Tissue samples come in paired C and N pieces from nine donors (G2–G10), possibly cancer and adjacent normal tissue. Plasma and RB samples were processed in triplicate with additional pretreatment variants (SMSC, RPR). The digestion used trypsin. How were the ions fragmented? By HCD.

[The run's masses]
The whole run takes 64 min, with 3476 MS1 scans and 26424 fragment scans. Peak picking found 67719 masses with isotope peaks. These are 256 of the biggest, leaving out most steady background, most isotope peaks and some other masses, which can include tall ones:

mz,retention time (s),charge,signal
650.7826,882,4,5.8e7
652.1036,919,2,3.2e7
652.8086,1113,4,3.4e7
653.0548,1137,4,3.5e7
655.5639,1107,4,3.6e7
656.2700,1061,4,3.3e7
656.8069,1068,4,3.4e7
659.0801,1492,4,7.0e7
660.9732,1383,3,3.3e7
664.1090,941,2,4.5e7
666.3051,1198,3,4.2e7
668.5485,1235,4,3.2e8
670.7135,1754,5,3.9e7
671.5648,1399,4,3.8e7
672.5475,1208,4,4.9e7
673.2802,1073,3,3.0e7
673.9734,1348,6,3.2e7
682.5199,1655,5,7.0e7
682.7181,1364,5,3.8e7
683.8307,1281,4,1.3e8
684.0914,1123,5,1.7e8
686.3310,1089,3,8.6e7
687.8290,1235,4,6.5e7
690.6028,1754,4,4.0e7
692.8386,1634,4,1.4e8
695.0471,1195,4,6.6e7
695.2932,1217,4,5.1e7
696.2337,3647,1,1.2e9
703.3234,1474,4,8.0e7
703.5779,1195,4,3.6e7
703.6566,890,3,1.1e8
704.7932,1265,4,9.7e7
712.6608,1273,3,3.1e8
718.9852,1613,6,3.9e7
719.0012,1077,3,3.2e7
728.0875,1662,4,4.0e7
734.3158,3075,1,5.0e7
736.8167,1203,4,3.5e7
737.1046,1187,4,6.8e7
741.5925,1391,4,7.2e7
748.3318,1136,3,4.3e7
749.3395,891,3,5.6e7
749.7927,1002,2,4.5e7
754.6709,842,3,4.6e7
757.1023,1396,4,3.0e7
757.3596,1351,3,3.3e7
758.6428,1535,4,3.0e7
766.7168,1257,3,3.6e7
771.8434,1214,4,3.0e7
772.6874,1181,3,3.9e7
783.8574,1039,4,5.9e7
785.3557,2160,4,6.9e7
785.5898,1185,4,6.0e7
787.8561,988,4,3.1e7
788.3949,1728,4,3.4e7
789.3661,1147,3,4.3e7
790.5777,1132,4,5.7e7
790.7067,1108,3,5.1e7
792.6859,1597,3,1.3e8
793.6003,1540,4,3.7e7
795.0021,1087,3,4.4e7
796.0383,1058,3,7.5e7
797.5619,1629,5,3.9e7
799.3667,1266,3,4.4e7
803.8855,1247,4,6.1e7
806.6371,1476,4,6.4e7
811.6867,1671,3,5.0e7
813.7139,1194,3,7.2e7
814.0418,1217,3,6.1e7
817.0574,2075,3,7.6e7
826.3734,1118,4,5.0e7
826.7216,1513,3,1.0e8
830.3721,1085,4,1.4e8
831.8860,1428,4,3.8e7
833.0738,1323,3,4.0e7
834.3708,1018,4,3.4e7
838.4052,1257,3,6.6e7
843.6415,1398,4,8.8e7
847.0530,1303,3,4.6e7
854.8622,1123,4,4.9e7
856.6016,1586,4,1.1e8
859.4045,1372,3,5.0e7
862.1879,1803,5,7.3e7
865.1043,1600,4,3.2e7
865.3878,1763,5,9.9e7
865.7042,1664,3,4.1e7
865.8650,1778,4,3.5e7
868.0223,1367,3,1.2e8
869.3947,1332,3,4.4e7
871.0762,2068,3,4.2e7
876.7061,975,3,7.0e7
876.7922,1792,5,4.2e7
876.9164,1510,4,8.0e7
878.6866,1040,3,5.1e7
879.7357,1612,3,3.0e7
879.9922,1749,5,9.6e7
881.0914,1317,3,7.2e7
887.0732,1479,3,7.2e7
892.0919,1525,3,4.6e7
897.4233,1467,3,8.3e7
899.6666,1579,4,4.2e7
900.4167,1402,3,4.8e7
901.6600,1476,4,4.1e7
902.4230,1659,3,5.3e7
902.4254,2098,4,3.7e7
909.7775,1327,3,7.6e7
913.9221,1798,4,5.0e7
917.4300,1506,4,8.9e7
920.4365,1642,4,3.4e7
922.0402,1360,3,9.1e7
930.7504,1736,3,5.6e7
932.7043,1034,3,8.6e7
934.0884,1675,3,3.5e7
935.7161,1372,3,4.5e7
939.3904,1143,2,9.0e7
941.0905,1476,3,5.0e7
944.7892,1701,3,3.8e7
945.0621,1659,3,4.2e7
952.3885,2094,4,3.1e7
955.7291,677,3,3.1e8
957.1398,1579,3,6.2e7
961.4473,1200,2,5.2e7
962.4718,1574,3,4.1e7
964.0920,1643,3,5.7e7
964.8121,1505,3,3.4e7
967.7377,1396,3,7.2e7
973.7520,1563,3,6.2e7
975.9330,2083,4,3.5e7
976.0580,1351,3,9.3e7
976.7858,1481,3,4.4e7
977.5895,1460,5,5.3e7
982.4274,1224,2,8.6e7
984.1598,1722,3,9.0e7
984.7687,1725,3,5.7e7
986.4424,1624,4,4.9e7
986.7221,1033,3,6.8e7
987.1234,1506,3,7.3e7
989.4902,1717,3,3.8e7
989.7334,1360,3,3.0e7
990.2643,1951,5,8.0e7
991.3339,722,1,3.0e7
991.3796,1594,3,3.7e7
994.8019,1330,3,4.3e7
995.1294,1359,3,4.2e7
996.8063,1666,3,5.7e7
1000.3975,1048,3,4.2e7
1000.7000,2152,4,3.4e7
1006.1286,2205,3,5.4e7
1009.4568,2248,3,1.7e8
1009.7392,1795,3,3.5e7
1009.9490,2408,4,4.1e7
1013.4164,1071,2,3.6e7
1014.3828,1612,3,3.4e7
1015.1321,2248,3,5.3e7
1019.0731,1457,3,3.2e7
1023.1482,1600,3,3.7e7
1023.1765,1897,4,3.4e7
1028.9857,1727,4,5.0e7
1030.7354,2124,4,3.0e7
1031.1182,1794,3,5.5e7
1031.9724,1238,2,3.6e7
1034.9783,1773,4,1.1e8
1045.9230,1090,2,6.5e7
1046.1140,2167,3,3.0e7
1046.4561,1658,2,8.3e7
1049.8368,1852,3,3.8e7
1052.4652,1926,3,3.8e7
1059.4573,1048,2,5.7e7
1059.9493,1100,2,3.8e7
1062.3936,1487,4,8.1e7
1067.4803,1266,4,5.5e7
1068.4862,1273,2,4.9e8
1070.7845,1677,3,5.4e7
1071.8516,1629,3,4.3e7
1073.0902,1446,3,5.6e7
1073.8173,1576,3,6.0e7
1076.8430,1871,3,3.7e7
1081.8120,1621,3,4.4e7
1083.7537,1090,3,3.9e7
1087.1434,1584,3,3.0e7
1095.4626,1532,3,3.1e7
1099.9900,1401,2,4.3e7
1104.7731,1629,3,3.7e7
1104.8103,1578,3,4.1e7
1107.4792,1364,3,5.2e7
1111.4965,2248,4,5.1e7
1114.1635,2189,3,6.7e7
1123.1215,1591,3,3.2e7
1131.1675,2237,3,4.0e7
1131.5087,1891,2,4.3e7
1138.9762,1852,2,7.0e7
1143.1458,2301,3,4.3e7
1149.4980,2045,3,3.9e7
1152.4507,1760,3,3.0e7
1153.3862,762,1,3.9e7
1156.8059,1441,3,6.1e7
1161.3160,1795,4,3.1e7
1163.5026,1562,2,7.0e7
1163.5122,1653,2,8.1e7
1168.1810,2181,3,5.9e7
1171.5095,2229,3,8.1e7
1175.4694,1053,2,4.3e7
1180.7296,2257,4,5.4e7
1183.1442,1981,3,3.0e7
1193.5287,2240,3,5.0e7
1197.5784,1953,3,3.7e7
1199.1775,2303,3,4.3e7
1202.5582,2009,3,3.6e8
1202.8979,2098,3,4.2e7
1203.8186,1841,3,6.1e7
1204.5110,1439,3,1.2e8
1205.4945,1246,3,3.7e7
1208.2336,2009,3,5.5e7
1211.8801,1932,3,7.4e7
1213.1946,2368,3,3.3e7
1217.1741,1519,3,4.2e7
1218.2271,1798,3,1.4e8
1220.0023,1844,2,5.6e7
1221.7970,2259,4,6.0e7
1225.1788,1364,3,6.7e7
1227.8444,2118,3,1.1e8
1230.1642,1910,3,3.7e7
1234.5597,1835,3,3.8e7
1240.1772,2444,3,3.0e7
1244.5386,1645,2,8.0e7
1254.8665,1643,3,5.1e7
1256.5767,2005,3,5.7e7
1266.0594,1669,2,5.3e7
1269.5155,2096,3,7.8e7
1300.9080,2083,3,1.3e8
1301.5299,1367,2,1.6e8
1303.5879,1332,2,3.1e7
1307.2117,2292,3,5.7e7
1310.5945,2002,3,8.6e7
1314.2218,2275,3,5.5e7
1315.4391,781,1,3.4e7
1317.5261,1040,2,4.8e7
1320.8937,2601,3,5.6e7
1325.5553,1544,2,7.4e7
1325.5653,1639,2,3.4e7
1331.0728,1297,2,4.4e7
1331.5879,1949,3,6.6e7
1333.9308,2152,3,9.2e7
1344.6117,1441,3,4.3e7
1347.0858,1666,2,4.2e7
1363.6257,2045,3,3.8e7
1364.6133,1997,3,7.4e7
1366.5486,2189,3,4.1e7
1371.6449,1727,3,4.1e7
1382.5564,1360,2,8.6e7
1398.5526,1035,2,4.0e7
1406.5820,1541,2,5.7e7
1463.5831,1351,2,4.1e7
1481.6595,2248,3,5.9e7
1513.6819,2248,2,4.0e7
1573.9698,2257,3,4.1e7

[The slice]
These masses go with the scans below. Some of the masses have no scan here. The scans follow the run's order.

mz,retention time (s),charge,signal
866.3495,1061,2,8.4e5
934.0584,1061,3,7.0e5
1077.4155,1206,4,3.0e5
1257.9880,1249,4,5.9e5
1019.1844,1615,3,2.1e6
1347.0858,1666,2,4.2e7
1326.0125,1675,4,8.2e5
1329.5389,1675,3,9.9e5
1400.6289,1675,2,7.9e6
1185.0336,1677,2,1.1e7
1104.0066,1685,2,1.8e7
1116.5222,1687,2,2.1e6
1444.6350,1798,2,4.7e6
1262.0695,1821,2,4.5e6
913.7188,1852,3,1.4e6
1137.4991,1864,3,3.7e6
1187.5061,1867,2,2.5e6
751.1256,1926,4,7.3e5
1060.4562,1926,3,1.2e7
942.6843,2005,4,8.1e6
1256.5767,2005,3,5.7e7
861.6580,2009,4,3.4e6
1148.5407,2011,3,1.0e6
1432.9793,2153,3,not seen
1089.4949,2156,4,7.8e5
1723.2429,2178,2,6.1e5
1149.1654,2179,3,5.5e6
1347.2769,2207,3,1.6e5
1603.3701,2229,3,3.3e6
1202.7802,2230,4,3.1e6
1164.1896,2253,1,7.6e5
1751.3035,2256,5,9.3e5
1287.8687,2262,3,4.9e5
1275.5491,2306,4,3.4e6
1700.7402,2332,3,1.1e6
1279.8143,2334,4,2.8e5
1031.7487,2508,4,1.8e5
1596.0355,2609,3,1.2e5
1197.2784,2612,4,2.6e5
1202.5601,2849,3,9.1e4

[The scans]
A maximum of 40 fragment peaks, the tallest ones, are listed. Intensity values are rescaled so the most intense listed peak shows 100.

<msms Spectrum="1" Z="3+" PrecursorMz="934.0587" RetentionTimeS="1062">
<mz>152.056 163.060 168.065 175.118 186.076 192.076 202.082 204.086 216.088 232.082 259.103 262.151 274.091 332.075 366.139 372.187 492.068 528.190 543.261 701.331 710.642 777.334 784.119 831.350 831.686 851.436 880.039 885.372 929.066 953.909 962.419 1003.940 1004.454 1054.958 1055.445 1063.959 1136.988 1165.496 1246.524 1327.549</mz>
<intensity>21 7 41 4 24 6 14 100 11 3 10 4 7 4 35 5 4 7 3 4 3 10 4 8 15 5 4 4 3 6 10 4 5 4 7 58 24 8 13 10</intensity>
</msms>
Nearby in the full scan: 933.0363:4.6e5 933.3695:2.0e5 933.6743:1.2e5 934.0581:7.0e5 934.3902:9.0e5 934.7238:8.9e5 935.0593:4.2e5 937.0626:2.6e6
Identified fragments: [(175.12, "y1 +R"), (262.15, "y2 +S"), (543.26, "y5 +SGH"), (701.33, "y7 +SA"), (202.08, "b2 +NS"), (259.10, "b3 +G"), (372.19, "b4 +L"), (168.07, "oxonium HexNAc-2H2O"), (186.08, "oxonium HexNAc-H2O"), (204.09, "oxonium HexNAc"), (366.14, "oxonium HexHexNAc"), (528.19, "oxonium Hex2HexNAc"), (777.33, "Y2+++"), (831.35, "Y3+++"), (885.37, "Y4+++"), (962.42, "Y0++"), (1063.96, "Y1++"), (1136.99, "Y1+Fuc++"), (1165.50, "Y2++"), (1246.52, "Y3++"), (1327.55, "Y4++"), (831.69, "Y3+++ isotope")]
Leading candidate: NSGLYTC[+57.0215]QANNSASGHSR carrying about 876 Da of N-glycan of unsettled composition (fairly confident)

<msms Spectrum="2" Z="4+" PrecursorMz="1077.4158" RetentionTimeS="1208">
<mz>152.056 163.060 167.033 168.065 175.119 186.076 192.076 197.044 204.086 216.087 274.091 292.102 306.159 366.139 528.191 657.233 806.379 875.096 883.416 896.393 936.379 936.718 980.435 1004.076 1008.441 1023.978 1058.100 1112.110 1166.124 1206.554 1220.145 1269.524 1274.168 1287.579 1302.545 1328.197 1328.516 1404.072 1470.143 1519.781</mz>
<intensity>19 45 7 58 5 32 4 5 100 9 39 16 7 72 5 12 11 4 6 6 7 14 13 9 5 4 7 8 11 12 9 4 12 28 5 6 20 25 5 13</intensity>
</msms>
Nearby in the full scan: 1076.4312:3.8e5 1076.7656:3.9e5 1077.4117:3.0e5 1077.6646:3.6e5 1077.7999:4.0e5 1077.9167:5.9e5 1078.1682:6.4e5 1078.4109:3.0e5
Identified fragments: [(175.12, "y1 +R"), (306.16, "y2 +M"), (806.38, "y7"), (1008.44, "y9 +SD"), (1269.52, "y11 +TC[+57.0215]"), (292.10, "b5-NH3++"), (168.07, "oxonium HexNAc-2H2O"), (186.08, "oxonium HexNAc-H2O"), (204.09, "oxonium HexNAc"), (366.14, "oxonium HexHexNAc"), (528.19, "oxonium Hex2HexNAc"), (936.38, "Y1+++"), (1004.08, "Y2+++"), (1058.10, "Y3+++"), (1112.11, "Y4+++"), (1166.12, "Y5+++"), (1404.07, "Y1++"), (936.72, "Y1+++ isotope")]
Leading candidate: HSNC[+57.0215]THQQDAGVTC[+57.0215]SDGSNLEMR carrying about 1703 Da of N-glycan of unsettled composition (fairly confident)

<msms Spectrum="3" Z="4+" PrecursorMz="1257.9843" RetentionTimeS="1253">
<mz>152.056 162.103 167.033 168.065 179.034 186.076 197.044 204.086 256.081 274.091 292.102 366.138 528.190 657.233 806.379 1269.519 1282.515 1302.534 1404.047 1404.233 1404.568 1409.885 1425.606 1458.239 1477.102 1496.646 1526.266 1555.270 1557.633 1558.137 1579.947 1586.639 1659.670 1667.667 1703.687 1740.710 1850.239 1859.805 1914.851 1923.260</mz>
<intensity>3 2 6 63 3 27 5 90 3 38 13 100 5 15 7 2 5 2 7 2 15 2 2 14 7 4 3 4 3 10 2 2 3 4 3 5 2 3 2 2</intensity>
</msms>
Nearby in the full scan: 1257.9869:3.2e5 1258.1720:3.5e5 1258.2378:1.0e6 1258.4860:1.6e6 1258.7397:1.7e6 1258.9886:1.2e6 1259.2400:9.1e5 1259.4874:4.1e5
Identified fragments: -
Leading candidate: no reliable match

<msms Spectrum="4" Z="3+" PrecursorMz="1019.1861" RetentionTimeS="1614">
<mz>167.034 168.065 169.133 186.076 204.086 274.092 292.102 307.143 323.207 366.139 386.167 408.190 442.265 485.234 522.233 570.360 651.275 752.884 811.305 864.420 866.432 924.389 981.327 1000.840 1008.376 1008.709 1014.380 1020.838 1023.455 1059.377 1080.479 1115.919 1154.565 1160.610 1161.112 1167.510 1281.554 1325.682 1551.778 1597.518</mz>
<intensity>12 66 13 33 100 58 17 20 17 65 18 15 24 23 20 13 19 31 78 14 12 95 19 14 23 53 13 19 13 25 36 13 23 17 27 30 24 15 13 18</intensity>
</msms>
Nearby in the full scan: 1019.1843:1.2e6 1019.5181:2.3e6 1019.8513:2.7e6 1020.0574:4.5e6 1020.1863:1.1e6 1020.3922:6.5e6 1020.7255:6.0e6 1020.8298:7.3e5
Identified fragments: [(442.27, "y4"), (1154.57, "y11"), (752.88, "y15++"), (864.42, "b9"), (1325.68, "b14"), (1551.78, "b16 +PE"), (866.43, "y8-NH3")]
Leading candidate: KYGGSVGSQPPPVAPEPGPVPSSPSQEPPTK (tentative)

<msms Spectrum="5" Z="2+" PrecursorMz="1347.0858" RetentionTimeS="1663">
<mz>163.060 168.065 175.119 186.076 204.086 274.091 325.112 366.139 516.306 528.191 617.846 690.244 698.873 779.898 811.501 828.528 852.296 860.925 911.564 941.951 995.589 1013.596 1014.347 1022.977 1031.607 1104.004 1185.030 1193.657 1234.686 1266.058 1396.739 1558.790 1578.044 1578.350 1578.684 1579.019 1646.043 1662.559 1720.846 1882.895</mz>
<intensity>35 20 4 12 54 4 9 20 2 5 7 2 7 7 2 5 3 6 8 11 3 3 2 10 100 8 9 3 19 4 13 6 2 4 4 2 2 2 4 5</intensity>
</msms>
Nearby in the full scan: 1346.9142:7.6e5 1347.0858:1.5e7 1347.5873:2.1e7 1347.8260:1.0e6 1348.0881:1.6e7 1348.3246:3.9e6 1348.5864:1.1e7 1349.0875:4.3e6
Identified fragments: -
Leading candidate: no peptide assigned

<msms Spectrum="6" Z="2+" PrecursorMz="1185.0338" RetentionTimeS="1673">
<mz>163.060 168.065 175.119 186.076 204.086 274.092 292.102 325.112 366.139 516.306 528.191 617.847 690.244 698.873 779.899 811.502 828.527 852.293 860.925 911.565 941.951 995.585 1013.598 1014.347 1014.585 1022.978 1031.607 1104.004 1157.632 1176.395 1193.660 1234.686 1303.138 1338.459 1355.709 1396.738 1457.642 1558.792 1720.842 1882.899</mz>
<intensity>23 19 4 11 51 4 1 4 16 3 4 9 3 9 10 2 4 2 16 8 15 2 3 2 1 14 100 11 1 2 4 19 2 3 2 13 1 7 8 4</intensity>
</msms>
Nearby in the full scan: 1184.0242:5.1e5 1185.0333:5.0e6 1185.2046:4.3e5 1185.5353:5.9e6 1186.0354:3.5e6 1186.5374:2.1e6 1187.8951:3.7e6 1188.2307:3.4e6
Identified fragments: -
Leading candidate: unassigned

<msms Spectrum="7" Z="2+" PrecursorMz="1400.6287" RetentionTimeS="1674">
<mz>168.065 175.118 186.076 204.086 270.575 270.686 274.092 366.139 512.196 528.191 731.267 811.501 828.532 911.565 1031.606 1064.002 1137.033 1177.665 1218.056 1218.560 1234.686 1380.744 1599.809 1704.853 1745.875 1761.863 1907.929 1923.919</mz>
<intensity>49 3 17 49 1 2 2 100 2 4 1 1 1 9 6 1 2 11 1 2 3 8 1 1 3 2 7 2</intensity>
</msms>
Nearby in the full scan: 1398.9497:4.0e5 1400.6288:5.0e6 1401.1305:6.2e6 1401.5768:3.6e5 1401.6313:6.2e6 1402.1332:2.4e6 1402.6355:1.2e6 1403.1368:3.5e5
Identified fragments: -
Leading candidate: unknown

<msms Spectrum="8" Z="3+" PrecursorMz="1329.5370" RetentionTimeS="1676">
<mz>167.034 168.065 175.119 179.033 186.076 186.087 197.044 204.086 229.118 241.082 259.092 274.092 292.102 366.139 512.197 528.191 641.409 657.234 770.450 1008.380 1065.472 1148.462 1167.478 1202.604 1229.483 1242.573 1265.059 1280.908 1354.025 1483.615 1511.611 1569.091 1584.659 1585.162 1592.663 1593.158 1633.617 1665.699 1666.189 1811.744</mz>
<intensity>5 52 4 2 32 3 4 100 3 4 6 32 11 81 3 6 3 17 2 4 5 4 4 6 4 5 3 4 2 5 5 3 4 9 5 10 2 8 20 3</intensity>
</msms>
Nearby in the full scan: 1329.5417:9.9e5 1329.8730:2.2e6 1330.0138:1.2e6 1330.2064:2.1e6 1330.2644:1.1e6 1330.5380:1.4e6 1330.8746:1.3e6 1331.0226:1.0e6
Identified fragments: -
Leading candidate: no confident match

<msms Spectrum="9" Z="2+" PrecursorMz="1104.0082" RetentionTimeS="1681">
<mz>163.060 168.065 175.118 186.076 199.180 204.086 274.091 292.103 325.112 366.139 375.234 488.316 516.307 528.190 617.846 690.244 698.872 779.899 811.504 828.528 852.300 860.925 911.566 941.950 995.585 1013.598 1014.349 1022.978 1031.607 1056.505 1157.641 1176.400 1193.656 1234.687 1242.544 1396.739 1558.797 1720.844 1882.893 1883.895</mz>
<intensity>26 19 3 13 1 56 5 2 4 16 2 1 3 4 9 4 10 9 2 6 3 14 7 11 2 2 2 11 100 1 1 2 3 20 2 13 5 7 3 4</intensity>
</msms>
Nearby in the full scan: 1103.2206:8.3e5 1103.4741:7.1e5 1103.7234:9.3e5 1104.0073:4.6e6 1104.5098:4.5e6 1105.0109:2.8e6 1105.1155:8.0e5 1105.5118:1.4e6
Identified fragments: [(175.12, "y1 +R"), (375.23, "y3 +TV"), (488.32, "y4 +L"), (199.18, "a2"), (168.07, "oxonium HexNAc-2H2O"), (186.08, "oxonium HexNAc-H2O"), (204.09, "oxonium HexNAc"), (366.14, "oxonium HexHexNAc"), (516.31, "Y1++"), (528.19, "oxonium Hex2HexNAc"), (617.85, "Y2++"), (698.87, "Y3++"), (779.90, "Y4++"), (828.53, "Y0"), (860.93, "Y5++"), (1031.61, "Y1"), (1234.69, "Y2"), (1396.74, "Y3"), (1558.80, "Y4"), (1720.84, "Y5")]
Leading candidate: LLNLTVR, glycosylated (about 1378 Da of glycan, composition uncertain) (fairly confident)

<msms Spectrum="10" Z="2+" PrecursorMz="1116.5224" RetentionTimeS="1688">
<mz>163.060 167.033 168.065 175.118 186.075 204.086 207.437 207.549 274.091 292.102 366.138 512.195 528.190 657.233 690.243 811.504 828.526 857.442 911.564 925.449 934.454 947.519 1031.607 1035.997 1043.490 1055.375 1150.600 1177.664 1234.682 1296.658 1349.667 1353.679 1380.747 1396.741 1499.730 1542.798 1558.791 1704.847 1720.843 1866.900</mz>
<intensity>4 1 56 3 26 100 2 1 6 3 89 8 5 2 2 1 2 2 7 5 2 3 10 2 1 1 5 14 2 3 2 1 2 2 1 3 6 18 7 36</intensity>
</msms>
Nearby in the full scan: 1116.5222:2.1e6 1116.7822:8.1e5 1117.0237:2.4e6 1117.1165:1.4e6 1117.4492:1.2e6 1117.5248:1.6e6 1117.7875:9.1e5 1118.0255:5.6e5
Identified fragments: -
Leading candidate: unidentified

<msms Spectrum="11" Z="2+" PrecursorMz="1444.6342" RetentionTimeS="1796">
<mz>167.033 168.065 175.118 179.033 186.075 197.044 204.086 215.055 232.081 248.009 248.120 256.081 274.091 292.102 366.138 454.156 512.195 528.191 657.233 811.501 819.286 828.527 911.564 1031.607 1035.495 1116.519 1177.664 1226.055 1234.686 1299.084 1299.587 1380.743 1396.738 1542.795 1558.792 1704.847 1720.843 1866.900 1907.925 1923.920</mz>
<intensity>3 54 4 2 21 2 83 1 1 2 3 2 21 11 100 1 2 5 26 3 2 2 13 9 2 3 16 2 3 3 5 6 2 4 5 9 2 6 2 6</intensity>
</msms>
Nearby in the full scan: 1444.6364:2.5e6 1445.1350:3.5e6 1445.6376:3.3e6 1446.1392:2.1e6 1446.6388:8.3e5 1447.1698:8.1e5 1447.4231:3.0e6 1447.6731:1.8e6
Identified fragments: -
Leading candidate: no confident match

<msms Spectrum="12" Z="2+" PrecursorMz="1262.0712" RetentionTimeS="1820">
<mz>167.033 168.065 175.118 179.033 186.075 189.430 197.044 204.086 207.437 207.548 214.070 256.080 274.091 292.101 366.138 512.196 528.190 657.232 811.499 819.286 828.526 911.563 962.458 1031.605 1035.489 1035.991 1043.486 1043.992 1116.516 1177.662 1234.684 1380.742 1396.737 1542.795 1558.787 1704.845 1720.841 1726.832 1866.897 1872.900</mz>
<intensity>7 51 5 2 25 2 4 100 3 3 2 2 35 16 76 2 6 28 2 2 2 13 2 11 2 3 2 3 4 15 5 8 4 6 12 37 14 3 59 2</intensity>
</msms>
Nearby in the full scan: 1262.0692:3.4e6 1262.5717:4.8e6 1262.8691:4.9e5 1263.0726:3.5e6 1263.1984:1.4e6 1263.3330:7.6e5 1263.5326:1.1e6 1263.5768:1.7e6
Identified fragments: -
Leading candidate: unassigned

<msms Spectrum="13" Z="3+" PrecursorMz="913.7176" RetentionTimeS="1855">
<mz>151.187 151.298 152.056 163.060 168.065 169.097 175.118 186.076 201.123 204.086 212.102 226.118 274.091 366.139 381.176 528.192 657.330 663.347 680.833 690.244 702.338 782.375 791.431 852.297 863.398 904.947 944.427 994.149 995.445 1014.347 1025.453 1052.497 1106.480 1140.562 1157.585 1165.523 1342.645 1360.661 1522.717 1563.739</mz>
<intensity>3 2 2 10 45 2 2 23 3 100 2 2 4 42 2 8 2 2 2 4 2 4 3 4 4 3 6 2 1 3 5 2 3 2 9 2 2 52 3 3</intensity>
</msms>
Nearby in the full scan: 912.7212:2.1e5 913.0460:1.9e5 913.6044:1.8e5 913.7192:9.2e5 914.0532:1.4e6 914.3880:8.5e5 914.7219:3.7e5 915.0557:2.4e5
Identified fragments: -
Leading candidate: not identified

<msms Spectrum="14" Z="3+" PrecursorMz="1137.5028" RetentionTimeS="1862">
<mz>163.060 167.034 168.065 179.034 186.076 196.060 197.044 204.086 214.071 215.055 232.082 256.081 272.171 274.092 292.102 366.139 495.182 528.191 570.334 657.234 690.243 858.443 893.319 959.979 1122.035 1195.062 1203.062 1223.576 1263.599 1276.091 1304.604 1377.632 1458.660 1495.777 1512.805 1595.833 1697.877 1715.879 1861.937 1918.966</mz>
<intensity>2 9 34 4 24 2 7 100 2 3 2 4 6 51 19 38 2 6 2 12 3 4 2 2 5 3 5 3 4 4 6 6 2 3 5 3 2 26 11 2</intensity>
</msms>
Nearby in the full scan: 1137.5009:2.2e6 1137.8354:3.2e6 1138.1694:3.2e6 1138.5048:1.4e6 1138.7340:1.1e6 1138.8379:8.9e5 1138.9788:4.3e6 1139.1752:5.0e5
Identified fragments: -
Leading candidate: unassigned

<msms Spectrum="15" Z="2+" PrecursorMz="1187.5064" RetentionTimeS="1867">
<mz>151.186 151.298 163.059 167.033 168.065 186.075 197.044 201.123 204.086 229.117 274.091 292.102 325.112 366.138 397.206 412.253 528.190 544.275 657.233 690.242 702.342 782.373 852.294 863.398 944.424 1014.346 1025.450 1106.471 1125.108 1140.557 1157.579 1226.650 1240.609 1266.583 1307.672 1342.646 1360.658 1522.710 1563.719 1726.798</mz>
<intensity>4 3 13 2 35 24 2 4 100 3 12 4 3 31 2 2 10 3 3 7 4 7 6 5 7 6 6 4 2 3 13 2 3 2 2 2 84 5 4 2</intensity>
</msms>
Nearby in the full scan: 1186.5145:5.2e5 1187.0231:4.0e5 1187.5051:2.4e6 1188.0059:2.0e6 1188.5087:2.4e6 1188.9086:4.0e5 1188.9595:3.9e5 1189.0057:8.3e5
Identified fragments: [(397.21, "y3 +SYK"), (544.28, "y4 +F"), (702.34, "y6 +GT"), (229.12, "b2 +DI"), (201.12, "a2"), (168.07, "oxonium HexNAc-2H2O"), (186.08, "oxonium HexNAc-H2O"), (204.09, "oxonium HexNAc"), (366.14, "oxonium HexHexNAc"), (528.19, "oxonium Hex2HexNAc"), (782.37, "Y2++"), (863.40, "Y3++"), (944.42, "Y4++"), (1025.45, "Y5++"), (1157.58, "Y0"), (1360.66, "Y1"), (1563.72, "Y2")]
Leading candidate: DILNGTFSYK plus an N-glycan near 1216 Da; its composition is open (fairly confident)

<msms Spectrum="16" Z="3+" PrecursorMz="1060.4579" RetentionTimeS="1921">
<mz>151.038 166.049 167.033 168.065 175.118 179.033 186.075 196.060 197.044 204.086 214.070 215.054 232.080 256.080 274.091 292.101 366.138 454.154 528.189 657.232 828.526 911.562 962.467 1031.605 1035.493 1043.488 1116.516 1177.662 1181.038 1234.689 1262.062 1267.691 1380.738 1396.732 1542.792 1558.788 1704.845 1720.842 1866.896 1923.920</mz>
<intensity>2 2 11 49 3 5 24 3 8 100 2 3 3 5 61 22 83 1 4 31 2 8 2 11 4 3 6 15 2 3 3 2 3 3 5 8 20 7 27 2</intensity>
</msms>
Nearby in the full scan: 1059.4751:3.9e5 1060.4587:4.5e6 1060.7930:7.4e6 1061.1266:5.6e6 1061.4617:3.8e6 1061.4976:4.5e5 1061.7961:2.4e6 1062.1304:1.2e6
Identified fragments: -
Leading candidate: unassigned

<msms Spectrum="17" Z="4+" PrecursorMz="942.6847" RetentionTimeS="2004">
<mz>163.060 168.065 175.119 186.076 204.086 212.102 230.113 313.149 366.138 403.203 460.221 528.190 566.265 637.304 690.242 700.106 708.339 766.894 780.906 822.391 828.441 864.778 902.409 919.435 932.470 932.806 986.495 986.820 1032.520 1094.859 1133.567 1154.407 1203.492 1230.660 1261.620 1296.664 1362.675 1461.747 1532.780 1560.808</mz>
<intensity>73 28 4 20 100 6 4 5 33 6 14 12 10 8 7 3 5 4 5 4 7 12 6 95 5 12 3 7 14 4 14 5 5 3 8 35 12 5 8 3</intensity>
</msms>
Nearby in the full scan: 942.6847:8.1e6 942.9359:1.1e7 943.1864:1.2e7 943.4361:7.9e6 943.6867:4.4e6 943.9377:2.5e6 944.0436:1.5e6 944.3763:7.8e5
Identified fragments: [(175.12, "y1 +R"), (403.20, "y3 +NN"), (566.27, "y4 +Y"), (637.30, "y5 +A"), (708.34, "y6 +A"), (822.39, "y7 +N"), (919.44, "y8 +P"), (460.22, "y8++"), (1032.52, "y9 +L"), (1133.57, "y10 +T"), (1261.62, "y11 +Q"), (1362.68, "y12 +T"), (1461.75, "y13 +V"), (1532.78, "y14 +A"), (766.89, "y14++"), (902.41, "y8-NH3"), (168.07, "oxonium HexNAc-2H2O"), (186.08, "oxonium HexNAc-H2O"), (204.09, "oxonium HexNAc"), (366.14, "oxonium HexHexNAc"), (528.19, "oxonium Hex2HexNAc"), (864.78, "Y1+++"), (932.47, "Y2+++"), (986.50, "Y3+++"), (1296.66, "Y1++"), (212.10, "int. PN"), (230.11, "int. TQ"), (932.81, "Y2+++ isotope")]
Leading candidate: VN[+1378.4757]LTTNTIAVTQTLPNAAYNNR (fairly confident)

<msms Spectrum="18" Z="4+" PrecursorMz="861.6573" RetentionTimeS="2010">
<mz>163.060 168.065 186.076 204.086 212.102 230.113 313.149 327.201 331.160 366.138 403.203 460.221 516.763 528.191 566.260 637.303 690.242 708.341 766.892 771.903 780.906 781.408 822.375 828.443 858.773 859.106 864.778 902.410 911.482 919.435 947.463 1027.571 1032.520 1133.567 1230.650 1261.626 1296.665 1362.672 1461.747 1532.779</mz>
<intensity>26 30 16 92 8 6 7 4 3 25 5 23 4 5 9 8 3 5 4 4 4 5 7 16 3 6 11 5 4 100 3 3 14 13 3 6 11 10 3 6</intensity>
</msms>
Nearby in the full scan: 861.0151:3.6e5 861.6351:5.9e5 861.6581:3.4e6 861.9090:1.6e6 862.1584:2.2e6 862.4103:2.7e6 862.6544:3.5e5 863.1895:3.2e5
Identified fragments: -
Leading candidate: not identified

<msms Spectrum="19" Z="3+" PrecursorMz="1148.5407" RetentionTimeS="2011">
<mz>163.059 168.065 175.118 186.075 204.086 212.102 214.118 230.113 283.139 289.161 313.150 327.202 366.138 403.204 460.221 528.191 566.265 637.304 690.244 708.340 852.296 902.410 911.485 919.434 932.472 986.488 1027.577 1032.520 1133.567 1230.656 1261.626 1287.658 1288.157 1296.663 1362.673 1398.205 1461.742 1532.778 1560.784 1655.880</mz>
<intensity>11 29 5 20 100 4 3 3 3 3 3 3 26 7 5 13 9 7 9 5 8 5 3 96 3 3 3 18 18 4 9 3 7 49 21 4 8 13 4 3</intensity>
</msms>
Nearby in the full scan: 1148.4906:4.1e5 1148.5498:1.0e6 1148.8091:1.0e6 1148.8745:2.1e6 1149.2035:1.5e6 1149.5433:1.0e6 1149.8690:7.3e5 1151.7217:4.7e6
Identified fragments: [(175.12, "y1 +R"), (289.16, "y2 +N"), (403.20, "y3 +N"), (566.27, "y4 +Y"), (637.30, "y5 +A"), (708.34, "y6 +A"), (919.43, "y8 +PN"), (460.22, "y8++"), (1032.52, "y9 +L"), (1133.57, "y10 +T"), (1261.63, "y11 +Q"), (1362.67, "y12 +T"), (1461.74, "y13 +V"), (1532.78, "y14 +A"), (214.12, "b2 +VN"), (327.20, "b3 +L"), (1027.58, "b10"), (902.41, "y8-NH3"), (911.49, "b9-NH3"), (168.07, "oxonium HexNAc-2H2O"), (186.08, "oxonium HexNAc-H2O"), (204.09, "oxonium HexNAc"), (366.14, "oxonium HexHexNAc"), (528.19, "oxonium Hex2HexNAc"), (932.47, "Y2+++"), (986.49, "Y3+++"), (1296.66, "Y1++"), (1398.21, "Y2++"), (212.10, "int. PN"), (230.11, "int. TQ"), (283.14, "int. PNA")]
Leading candidate: VN[+1054.3700]LTTNTIAVTQTLPNAAYNNR (fairly confident)

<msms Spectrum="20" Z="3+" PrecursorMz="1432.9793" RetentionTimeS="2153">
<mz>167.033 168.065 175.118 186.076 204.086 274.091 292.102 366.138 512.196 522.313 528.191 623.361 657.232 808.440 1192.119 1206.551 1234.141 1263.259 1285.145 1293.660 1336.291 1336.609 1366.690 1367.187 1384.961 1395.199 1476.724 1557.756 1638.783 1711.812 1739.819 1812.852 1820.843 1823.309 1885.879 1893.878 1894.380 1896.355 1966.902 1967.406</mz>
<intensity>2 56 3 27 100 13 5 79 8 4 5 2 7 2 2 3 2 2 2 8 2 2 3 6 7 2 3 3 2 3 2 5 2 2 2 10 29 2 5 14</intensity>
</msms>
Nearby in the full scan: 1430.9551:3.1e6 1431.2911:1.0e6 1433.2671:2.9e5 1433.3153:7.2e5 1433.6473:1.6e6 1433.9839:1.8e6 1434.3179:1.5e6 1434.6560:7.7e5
Identified fragments: -
Leading candidate: no peptide assigned

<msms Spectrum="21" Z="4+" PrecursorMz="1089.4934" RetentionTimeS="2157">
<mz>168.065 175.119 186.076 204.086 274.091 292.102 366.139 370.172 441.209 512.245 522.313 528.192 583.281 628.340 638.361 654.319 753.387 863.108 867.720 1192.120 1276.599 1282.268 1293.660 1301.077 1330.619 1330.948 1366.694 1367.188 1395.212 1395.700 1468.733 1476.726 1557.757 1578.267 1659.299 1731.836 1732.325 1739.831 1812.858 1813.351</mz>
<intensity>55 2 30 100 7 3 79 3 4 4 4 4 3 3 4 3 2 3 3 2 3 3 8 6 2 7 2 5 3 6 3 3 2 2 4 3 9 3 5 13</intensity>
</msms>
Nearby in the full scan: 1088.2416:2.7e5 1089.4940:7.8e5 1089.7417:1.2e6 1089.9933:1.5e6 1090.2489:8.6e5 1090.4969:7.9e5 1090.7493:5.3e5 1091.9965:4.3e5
Identified fragments: -
Leading candidate: no peptide assigned

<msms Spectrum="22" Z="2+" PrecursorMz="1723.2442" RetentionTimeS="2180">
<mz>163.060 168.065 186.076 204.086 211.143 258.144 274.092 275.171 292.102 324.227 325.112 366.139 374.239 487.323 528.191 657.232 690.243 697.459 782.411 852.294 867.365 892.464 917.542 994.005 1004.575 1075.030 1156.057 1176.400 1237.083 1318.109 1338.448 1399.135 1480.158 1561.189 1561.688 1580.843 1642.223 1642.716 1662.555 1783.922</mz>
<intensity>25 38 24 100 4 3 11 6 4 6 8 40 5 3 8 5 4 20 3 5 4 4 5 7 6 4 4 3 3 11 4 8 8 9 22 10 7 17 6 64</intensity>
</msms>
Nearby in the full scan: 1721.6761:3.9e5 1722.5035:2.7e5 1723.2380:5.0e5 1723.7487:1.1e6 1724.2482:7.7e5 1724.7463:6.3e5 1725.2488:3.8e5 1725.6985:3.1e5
Identified fragments: [(275.17, "y2 +QK"), (374.24, "y3 +V"), (487.32, "y4 +L"), (697.46, "y6 +PL"), (917.54, "y8 +GY"), (1004.58, "y9 +S"), (258.14, "y2-NH3"), (867.37, "b7-NH3"), (168.07, "oxonium HexNAc-2H2O"), (186.08, "oxonium HexNAc-H2O"), (204.09, "oxonium HexNAc"), (366.14, "oxonium HexHexNAc"), (528.19, "oxonium Hex2HexNAc"), (892.46, "Y1++"), (994.01, "Y2++"), (1075.03, "Y3++"), (1156.06, "Y4++"), (1237.08, "Y5++"), (1580.84, "Y0"), (1783.92, "Y1"), (211.14, "int. PL"), (324.23, "int. PLL")]
Leading candidate: IYNWSGYPLLVQK carrying about 1865 Da of N-glycan of unsettled composition (fairly confident)

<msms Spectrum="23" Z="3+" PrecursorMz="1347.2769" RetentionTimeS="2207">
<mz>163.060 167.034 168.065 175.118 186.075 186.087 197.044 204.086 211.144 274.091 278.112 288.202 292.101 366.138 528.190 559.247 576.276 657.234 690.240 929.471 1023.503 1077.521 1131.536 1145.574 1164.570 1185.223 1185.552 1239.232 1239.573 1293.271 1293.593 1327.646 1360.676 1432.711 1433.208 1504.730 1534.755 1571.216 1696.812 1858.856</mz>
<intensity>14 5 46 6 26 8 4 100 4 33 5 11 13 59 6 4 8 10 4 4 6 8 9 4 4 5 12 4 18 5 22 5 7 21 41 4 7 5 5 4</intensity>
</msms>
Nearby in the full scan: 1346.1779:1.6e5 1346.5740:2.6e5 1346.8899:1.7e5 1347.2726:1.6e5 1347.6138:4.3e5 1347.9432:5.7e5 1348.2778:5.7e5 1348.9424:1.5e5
Identified fragments: [(175.12, "y1 +R"), (288.20, "y2 +L"), (186.09, "b2 +AN"), (576.28, "b5 +YNL"), (1504.73, "b14"), (559.25, "b5-NH3"), (168.07, "oxonium HexNAc-2H2O"), (186.08, "oxonium HexNAc-H2O"), (204.09, "oxonium HexNAc"), (366.14, "oxonium HexHexNAc"), (528.19, "oxonium Hex2HexNAc"), (1185.22, "Y5+++"), (1432.71, "Y1++"), (211.14, "int. LP"), (278.11, "int. NY"), (1185.55, "Y5+++ isotope"), (1433.21, "Y1++ isotope")]
Leading candidate: ANYNLPIMVTDSGKPPMTNITDLR, glycosylated (about 1378 Da of glycan, composition uncertain) (fairly confident)

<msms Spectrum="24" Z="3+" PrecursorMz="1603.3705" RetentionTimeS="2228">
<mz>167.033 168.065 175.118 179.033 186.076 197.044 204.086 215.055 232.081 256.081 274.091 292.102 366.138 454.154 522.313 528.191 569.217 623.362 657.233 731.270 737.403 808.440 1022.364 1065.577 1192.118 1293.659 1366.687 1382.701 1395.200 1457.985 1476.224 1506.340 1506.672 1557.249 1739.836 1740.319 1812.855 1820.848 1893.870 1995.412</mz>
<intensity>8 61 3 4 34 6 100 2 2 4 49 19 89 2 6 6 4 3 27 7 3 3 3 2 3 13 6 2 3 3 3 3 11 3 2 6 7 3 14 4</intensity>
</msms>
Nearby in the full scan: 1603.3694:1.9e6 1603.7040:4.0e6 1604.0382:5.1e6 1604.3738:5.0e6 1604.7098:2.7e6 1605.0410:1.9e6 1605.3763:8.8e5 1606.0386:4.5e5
Identified fragments: [(175.12, "y1 +R"), (522.31, "y4 +PHL"), (623.36, "y5 +T"), (737.40, "y6 +N"), (808.44, "y7 +A"), (1065.58, "y10 +GSL"), (168.07, "oxonium HexNAc-2H2O"), (186.08, "oxonium HexNAc-H2O"), (204.09, "oxonium HexNAc"), (274.09, "oxonium NeuAc-H2O"), (292.10, "oxonium NeuAc"), (366.14, "oxonium HexHexNAc"), (528.19, "oxonium Hex2HexNAc"), (657.23, "oxonium HexHexNAcNeuAc"), (1192.12, "Y0++"), (1293.66, "Y1++"), (1366.69, "Y1+Fuc++"), (1395.20, "Y2++"), (1476.22, "Y3++"), (1557.25, "Y4++")]
Leading candidate: LGLSFNSISAVDN[+2424.8671]GSLANTPHLR (fairly confident)

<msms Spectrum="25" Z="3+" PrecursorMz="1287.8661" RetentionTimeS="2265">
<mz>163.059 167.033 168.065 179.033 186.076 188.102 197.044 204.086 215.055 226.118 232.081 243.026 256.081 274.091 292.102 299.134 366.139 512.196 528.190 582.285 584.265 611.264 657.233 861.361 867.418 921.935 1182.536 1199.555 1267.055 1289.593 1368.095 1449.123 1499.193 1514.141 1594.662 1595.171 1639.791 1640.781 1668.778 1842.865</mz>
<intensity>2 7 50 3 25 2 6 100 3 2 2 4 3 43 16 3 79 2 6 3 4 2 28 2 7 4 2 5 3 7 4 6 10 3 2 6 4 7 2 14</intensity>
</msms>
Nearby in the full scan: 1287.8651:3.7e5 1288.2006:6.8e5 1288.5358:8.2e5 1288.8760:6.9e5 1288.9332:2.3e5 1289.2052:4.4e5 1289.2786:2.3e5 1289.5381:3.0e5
Identified fragments: -
Leading candidate: no confident match

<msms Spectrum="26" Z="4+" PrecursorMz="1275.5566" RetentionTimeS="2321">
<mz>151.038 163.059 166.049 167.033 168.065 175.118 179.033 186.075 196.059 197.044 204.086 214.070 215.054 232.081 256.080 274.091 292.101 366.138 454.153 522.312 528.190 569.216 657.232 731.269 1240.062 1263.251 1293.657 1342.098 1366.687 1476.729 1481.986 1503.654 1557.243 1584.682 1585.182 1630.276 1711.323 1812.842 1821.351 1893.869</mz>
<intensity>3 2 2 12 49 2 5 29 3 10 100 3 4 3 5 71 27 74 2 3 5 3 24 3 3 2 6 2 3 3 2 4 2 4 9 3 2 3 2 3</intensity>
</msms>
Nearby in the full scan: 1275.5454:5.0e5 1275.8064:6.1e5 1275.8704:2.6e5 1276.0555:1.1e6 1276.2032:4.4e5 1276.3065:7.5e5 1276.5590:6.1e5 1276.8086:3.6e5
Identified fragments: -
Leading candidate: no reliable match

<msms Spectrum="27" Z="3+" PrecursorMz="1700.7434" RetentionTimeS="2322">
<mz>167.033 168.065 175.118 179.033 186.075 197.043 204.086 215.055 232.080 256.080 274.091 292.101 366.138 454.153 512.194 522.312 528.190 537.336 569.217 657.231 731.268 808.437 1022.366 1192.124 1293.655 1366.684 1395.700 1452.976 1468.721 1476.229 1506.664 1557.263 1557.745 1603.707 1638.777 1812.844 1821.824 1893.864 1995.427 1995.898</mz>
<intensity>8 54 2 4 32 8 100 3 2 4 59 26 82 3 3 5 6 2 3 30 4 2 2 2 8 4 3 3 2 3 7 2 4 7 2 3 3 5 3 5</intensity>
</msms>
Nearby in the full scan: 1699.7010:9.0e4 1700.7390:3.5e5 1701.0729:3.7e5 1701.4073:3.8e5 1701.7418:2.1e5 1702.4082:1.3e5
Identified fragments: -
Leading candidate: no reliable match

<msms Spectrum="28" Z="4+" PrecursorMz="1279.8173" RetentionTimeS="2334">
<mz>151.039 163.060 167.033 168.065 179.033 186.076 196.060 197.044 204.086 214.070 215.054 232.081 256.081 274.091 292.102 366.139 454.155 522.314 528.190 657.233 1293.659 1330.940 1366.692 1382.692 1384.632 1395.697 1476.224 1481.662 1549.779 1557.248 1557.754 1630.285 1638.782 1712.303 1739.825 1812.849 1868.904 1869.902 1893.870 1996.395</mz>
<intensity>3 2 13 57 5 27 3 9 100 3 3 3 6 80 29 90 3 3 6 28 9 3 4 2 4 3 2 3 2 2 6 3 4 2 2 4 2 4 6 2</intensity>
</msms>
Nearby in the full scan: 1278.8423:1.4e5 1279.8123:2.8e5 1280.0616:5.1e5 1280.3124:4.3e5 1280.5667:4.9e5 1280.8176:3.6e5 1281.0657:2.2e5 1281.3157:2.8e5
Identified fragments: -
Leading candidate: no confident match

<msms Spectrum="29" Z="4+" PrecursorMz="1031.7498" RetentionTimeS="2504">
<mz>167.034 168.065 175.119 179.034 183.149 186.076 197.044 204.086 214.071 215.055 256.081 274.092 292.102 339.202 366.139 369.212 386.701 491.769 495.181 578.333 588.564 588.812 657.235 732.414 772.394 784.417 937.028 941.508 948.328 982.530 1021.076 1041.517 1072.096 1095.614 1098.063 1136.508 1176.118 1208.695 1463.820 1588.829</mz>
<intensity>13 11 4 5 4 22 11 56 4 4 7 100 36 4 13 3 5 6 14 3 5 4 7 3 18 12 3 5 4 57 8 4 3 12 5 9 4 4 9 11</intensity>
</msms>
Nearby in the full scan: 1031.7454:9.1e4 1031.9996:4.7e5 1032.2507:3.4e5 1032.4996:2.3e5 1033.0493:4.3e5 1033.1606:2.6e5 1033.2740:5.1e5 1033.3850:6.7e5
Identified fragments: -
Leading candidate: no peptide assigned

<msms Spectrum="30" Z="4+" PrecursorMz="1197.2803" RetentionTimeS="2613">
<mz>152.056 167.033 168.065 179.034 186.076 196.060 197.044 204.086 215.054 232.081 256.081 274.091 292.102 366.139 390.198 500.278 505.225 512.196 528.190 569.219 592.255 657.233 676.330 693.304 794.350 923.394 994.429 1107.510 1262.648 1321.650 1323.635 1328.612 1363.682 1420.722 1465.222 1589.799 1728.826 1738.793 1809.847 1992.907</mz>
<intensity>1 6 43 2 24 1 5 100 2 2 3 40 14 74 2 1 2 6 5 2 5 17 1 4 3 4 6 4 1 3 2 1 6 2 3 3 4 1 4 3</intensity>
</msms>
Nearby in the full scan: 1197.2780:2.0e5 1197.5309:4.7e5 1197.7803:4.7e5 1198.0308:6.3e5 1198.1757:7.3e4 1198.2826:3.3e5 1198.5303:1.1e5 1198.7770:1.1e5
Identified fragments: [(390.20, "y3 +NEK"), (505.23, "y4 +D"), (592.26, "y5 +S"), (693.30, "y6 +T"), (794.35, "y7 +T"), (923.39, "y8 +E"), (994.43, "y9 +A"), (1107.51, "y10 +L"), (1321.65, "y12 +TI"), (1420.72, "y13 +V"), (676.33, "b6"), (168.07, "oxonium HexNAc-2H2O"), (186.08, "oxonium HexNAc-H2O"), (204.09, "oxonium HexNAc"), (274.09, "oxonium NeuAc-H2O"), (292.10, "oxonium NeuAc"), (366.14, "oxonium HexHexNAc"), (512.20, "oxonium HexHexNAcFuc"), (528.19, "oxonium Hex2HexNAc"), (657.23, "oxonium HexHexNAcNeuAc"), (1363.68, "Y1++"), (1465.22, "Y2++")]
Leading candidate: ADDKFVN[+2262.8143]VTIVTILAETTSDNEK (fairly confident)

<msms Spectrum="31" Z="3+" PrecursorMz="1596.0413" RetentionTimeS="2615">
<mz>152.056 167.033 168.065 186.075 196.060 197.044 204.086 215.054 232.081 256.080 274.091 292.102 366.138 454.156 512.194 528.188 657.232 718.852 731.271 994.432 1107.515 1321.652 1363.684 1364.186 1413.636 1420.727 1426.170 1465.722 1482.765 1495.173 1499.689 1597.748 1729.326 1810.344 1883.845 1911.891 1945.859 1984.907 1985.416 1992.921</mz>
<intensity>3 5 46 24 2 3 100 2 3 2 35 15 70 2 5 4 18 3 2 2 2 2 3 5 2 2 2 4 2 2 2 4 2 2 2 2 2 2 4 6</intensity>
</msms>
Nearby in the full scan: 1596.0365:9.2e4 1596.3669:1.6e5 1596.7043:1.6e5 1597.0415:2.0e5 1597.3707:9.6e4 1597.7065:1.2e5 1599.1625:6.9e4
Identified fragments: -
Leading candidate: not identified

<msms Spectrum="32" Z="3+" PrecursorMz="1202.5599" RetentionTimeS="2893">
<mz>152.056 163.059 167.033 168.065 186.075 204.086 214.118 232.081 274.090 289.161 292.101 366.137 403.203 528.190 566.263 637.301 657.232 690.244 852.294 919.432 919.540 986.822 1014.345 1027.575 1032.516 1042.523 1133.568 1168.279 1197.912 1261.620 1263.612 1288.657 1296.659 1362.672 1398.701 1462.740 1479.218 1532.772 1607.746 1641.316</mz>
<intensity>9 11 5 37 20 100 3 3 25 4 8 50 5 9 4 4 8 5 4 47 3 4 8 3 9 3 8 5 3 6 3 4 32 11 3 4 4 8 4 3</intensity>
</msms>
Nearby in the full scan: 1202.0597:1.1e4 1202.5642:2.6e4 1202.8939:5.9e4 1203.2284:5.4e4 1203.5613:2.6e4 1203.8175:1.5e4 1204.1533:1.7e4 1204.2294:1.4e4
Identified fragments: [(289.16, "y2 +NR"), (403.20, "y3 +N"), (566.26, "y4 +Y"), (637.30, "y5 +A"), (919.43, "y8 +PNA"), (1032.52, "y9 +L"), (1133.57, "y10 +T"), (1261.62, "y11 +Q"), (1362.67, "y12 +T"), (1532.77, "y14 +AV"), (214.12, "b2 +VN"), (1027.58, "b10"), (168.07, "oxonium HexNAc-2H2O"), (186.08, "oxonium HexNAc-H2O"), (204.09, "oxonium HexNAc"), (366.14, "oxonium HexHexNAc"), (528.19, "oxonium Hex2HexNAc"), (1296.66, "Y1++"), (1479.22, "Y3++")]
Leading candidate: VNLTTNTIAVTQTLPNAAYNNR carrying about 1216 Da of N-glycan of unsettled composition (fairly confident)

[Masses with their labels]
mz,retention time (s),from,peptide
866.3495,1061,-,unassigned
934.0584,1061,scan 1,NSGLYTC[+57.0215]QANNSASGHSR carrying about 876 Da of N-glycan of unsettled composition
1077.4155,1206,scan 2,HSNC[+57.0215]THQQDAGVTC[+57.0215]SDGSNLEMR plus an N-glycan near 1703 Da; its composition is open
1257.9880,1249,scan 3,unassigned
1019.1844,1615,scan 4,KYGGSVGSQPPPVAPEPGPVPSSPSQEPPTK (uncertain)
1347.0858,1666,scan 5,unassigned
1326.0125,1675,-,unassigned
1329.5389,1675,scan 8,unassigned
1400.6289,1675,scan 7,unassigned
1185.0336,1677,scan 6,unassigned
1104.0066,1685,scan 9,"LLNLTVR, glycosylated (about 1378 Da of glycan, composition uncertain)"
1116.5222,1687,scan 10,unassigned
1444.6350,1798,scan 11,unassigned
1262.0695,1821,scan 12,unassigned
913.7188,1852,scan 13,unassigned
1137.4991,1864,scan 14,unassigned
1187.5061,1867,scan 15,"DILNGTFSYK with an N-glycan of about 1216 Da, composition not settled"
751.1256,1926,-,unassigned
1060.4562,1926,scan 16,unassigned
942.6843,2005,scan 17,VN[+1378.4757]LTTNTIAVTQTLPNAAYNNR
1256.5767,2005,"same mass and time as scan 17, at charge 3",VN[+1378.4757]LTTNTIAVTQTLPNAAYNNR
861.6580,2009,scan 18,unassigned
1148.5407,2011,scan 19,VN[+1054.3700]LTTNTIAVTQTLPNAAYNNR
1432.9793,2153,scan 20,unassigned
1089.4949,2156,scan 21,unassigned
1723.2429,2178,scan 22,IYNWSGYPLLVQK plus an N-glycan near 1865 Da; its composition is open
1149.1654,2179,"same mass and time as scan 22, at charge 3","IYNWSGYPLLVQK with an N-glycan of about 1865 Da, composition not settled"
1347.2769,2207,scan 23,"ANYNLPIMVTDSGKPPMTNITDLR, glycosylated (about 1378 Da of glycan, composition uncertain)"
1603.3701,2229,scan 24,LGLSFNSISAVDN[+2424.8671]GSLANTPHLR
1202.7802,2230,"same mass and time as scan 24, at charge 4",LGLSFNSISAVDN[+2424.8671]GSLANTPHLR
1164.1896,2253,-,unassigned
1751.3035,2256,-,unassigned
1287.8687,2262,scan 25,unassigned
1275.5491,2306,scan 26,unassigned
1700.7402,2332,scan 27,unassigned
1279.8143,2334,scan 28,unassigned
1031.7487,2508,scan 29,unassigned
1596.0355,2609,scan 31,unassigned
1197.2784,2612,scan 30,ADDKFVN[+2262.8143]VTIVTILAETTSDNEK
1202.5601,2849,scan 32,VNLTTNTIAVTQTLPNAAYNNR carrying about 1216 Da of N-glycan of unsettled composition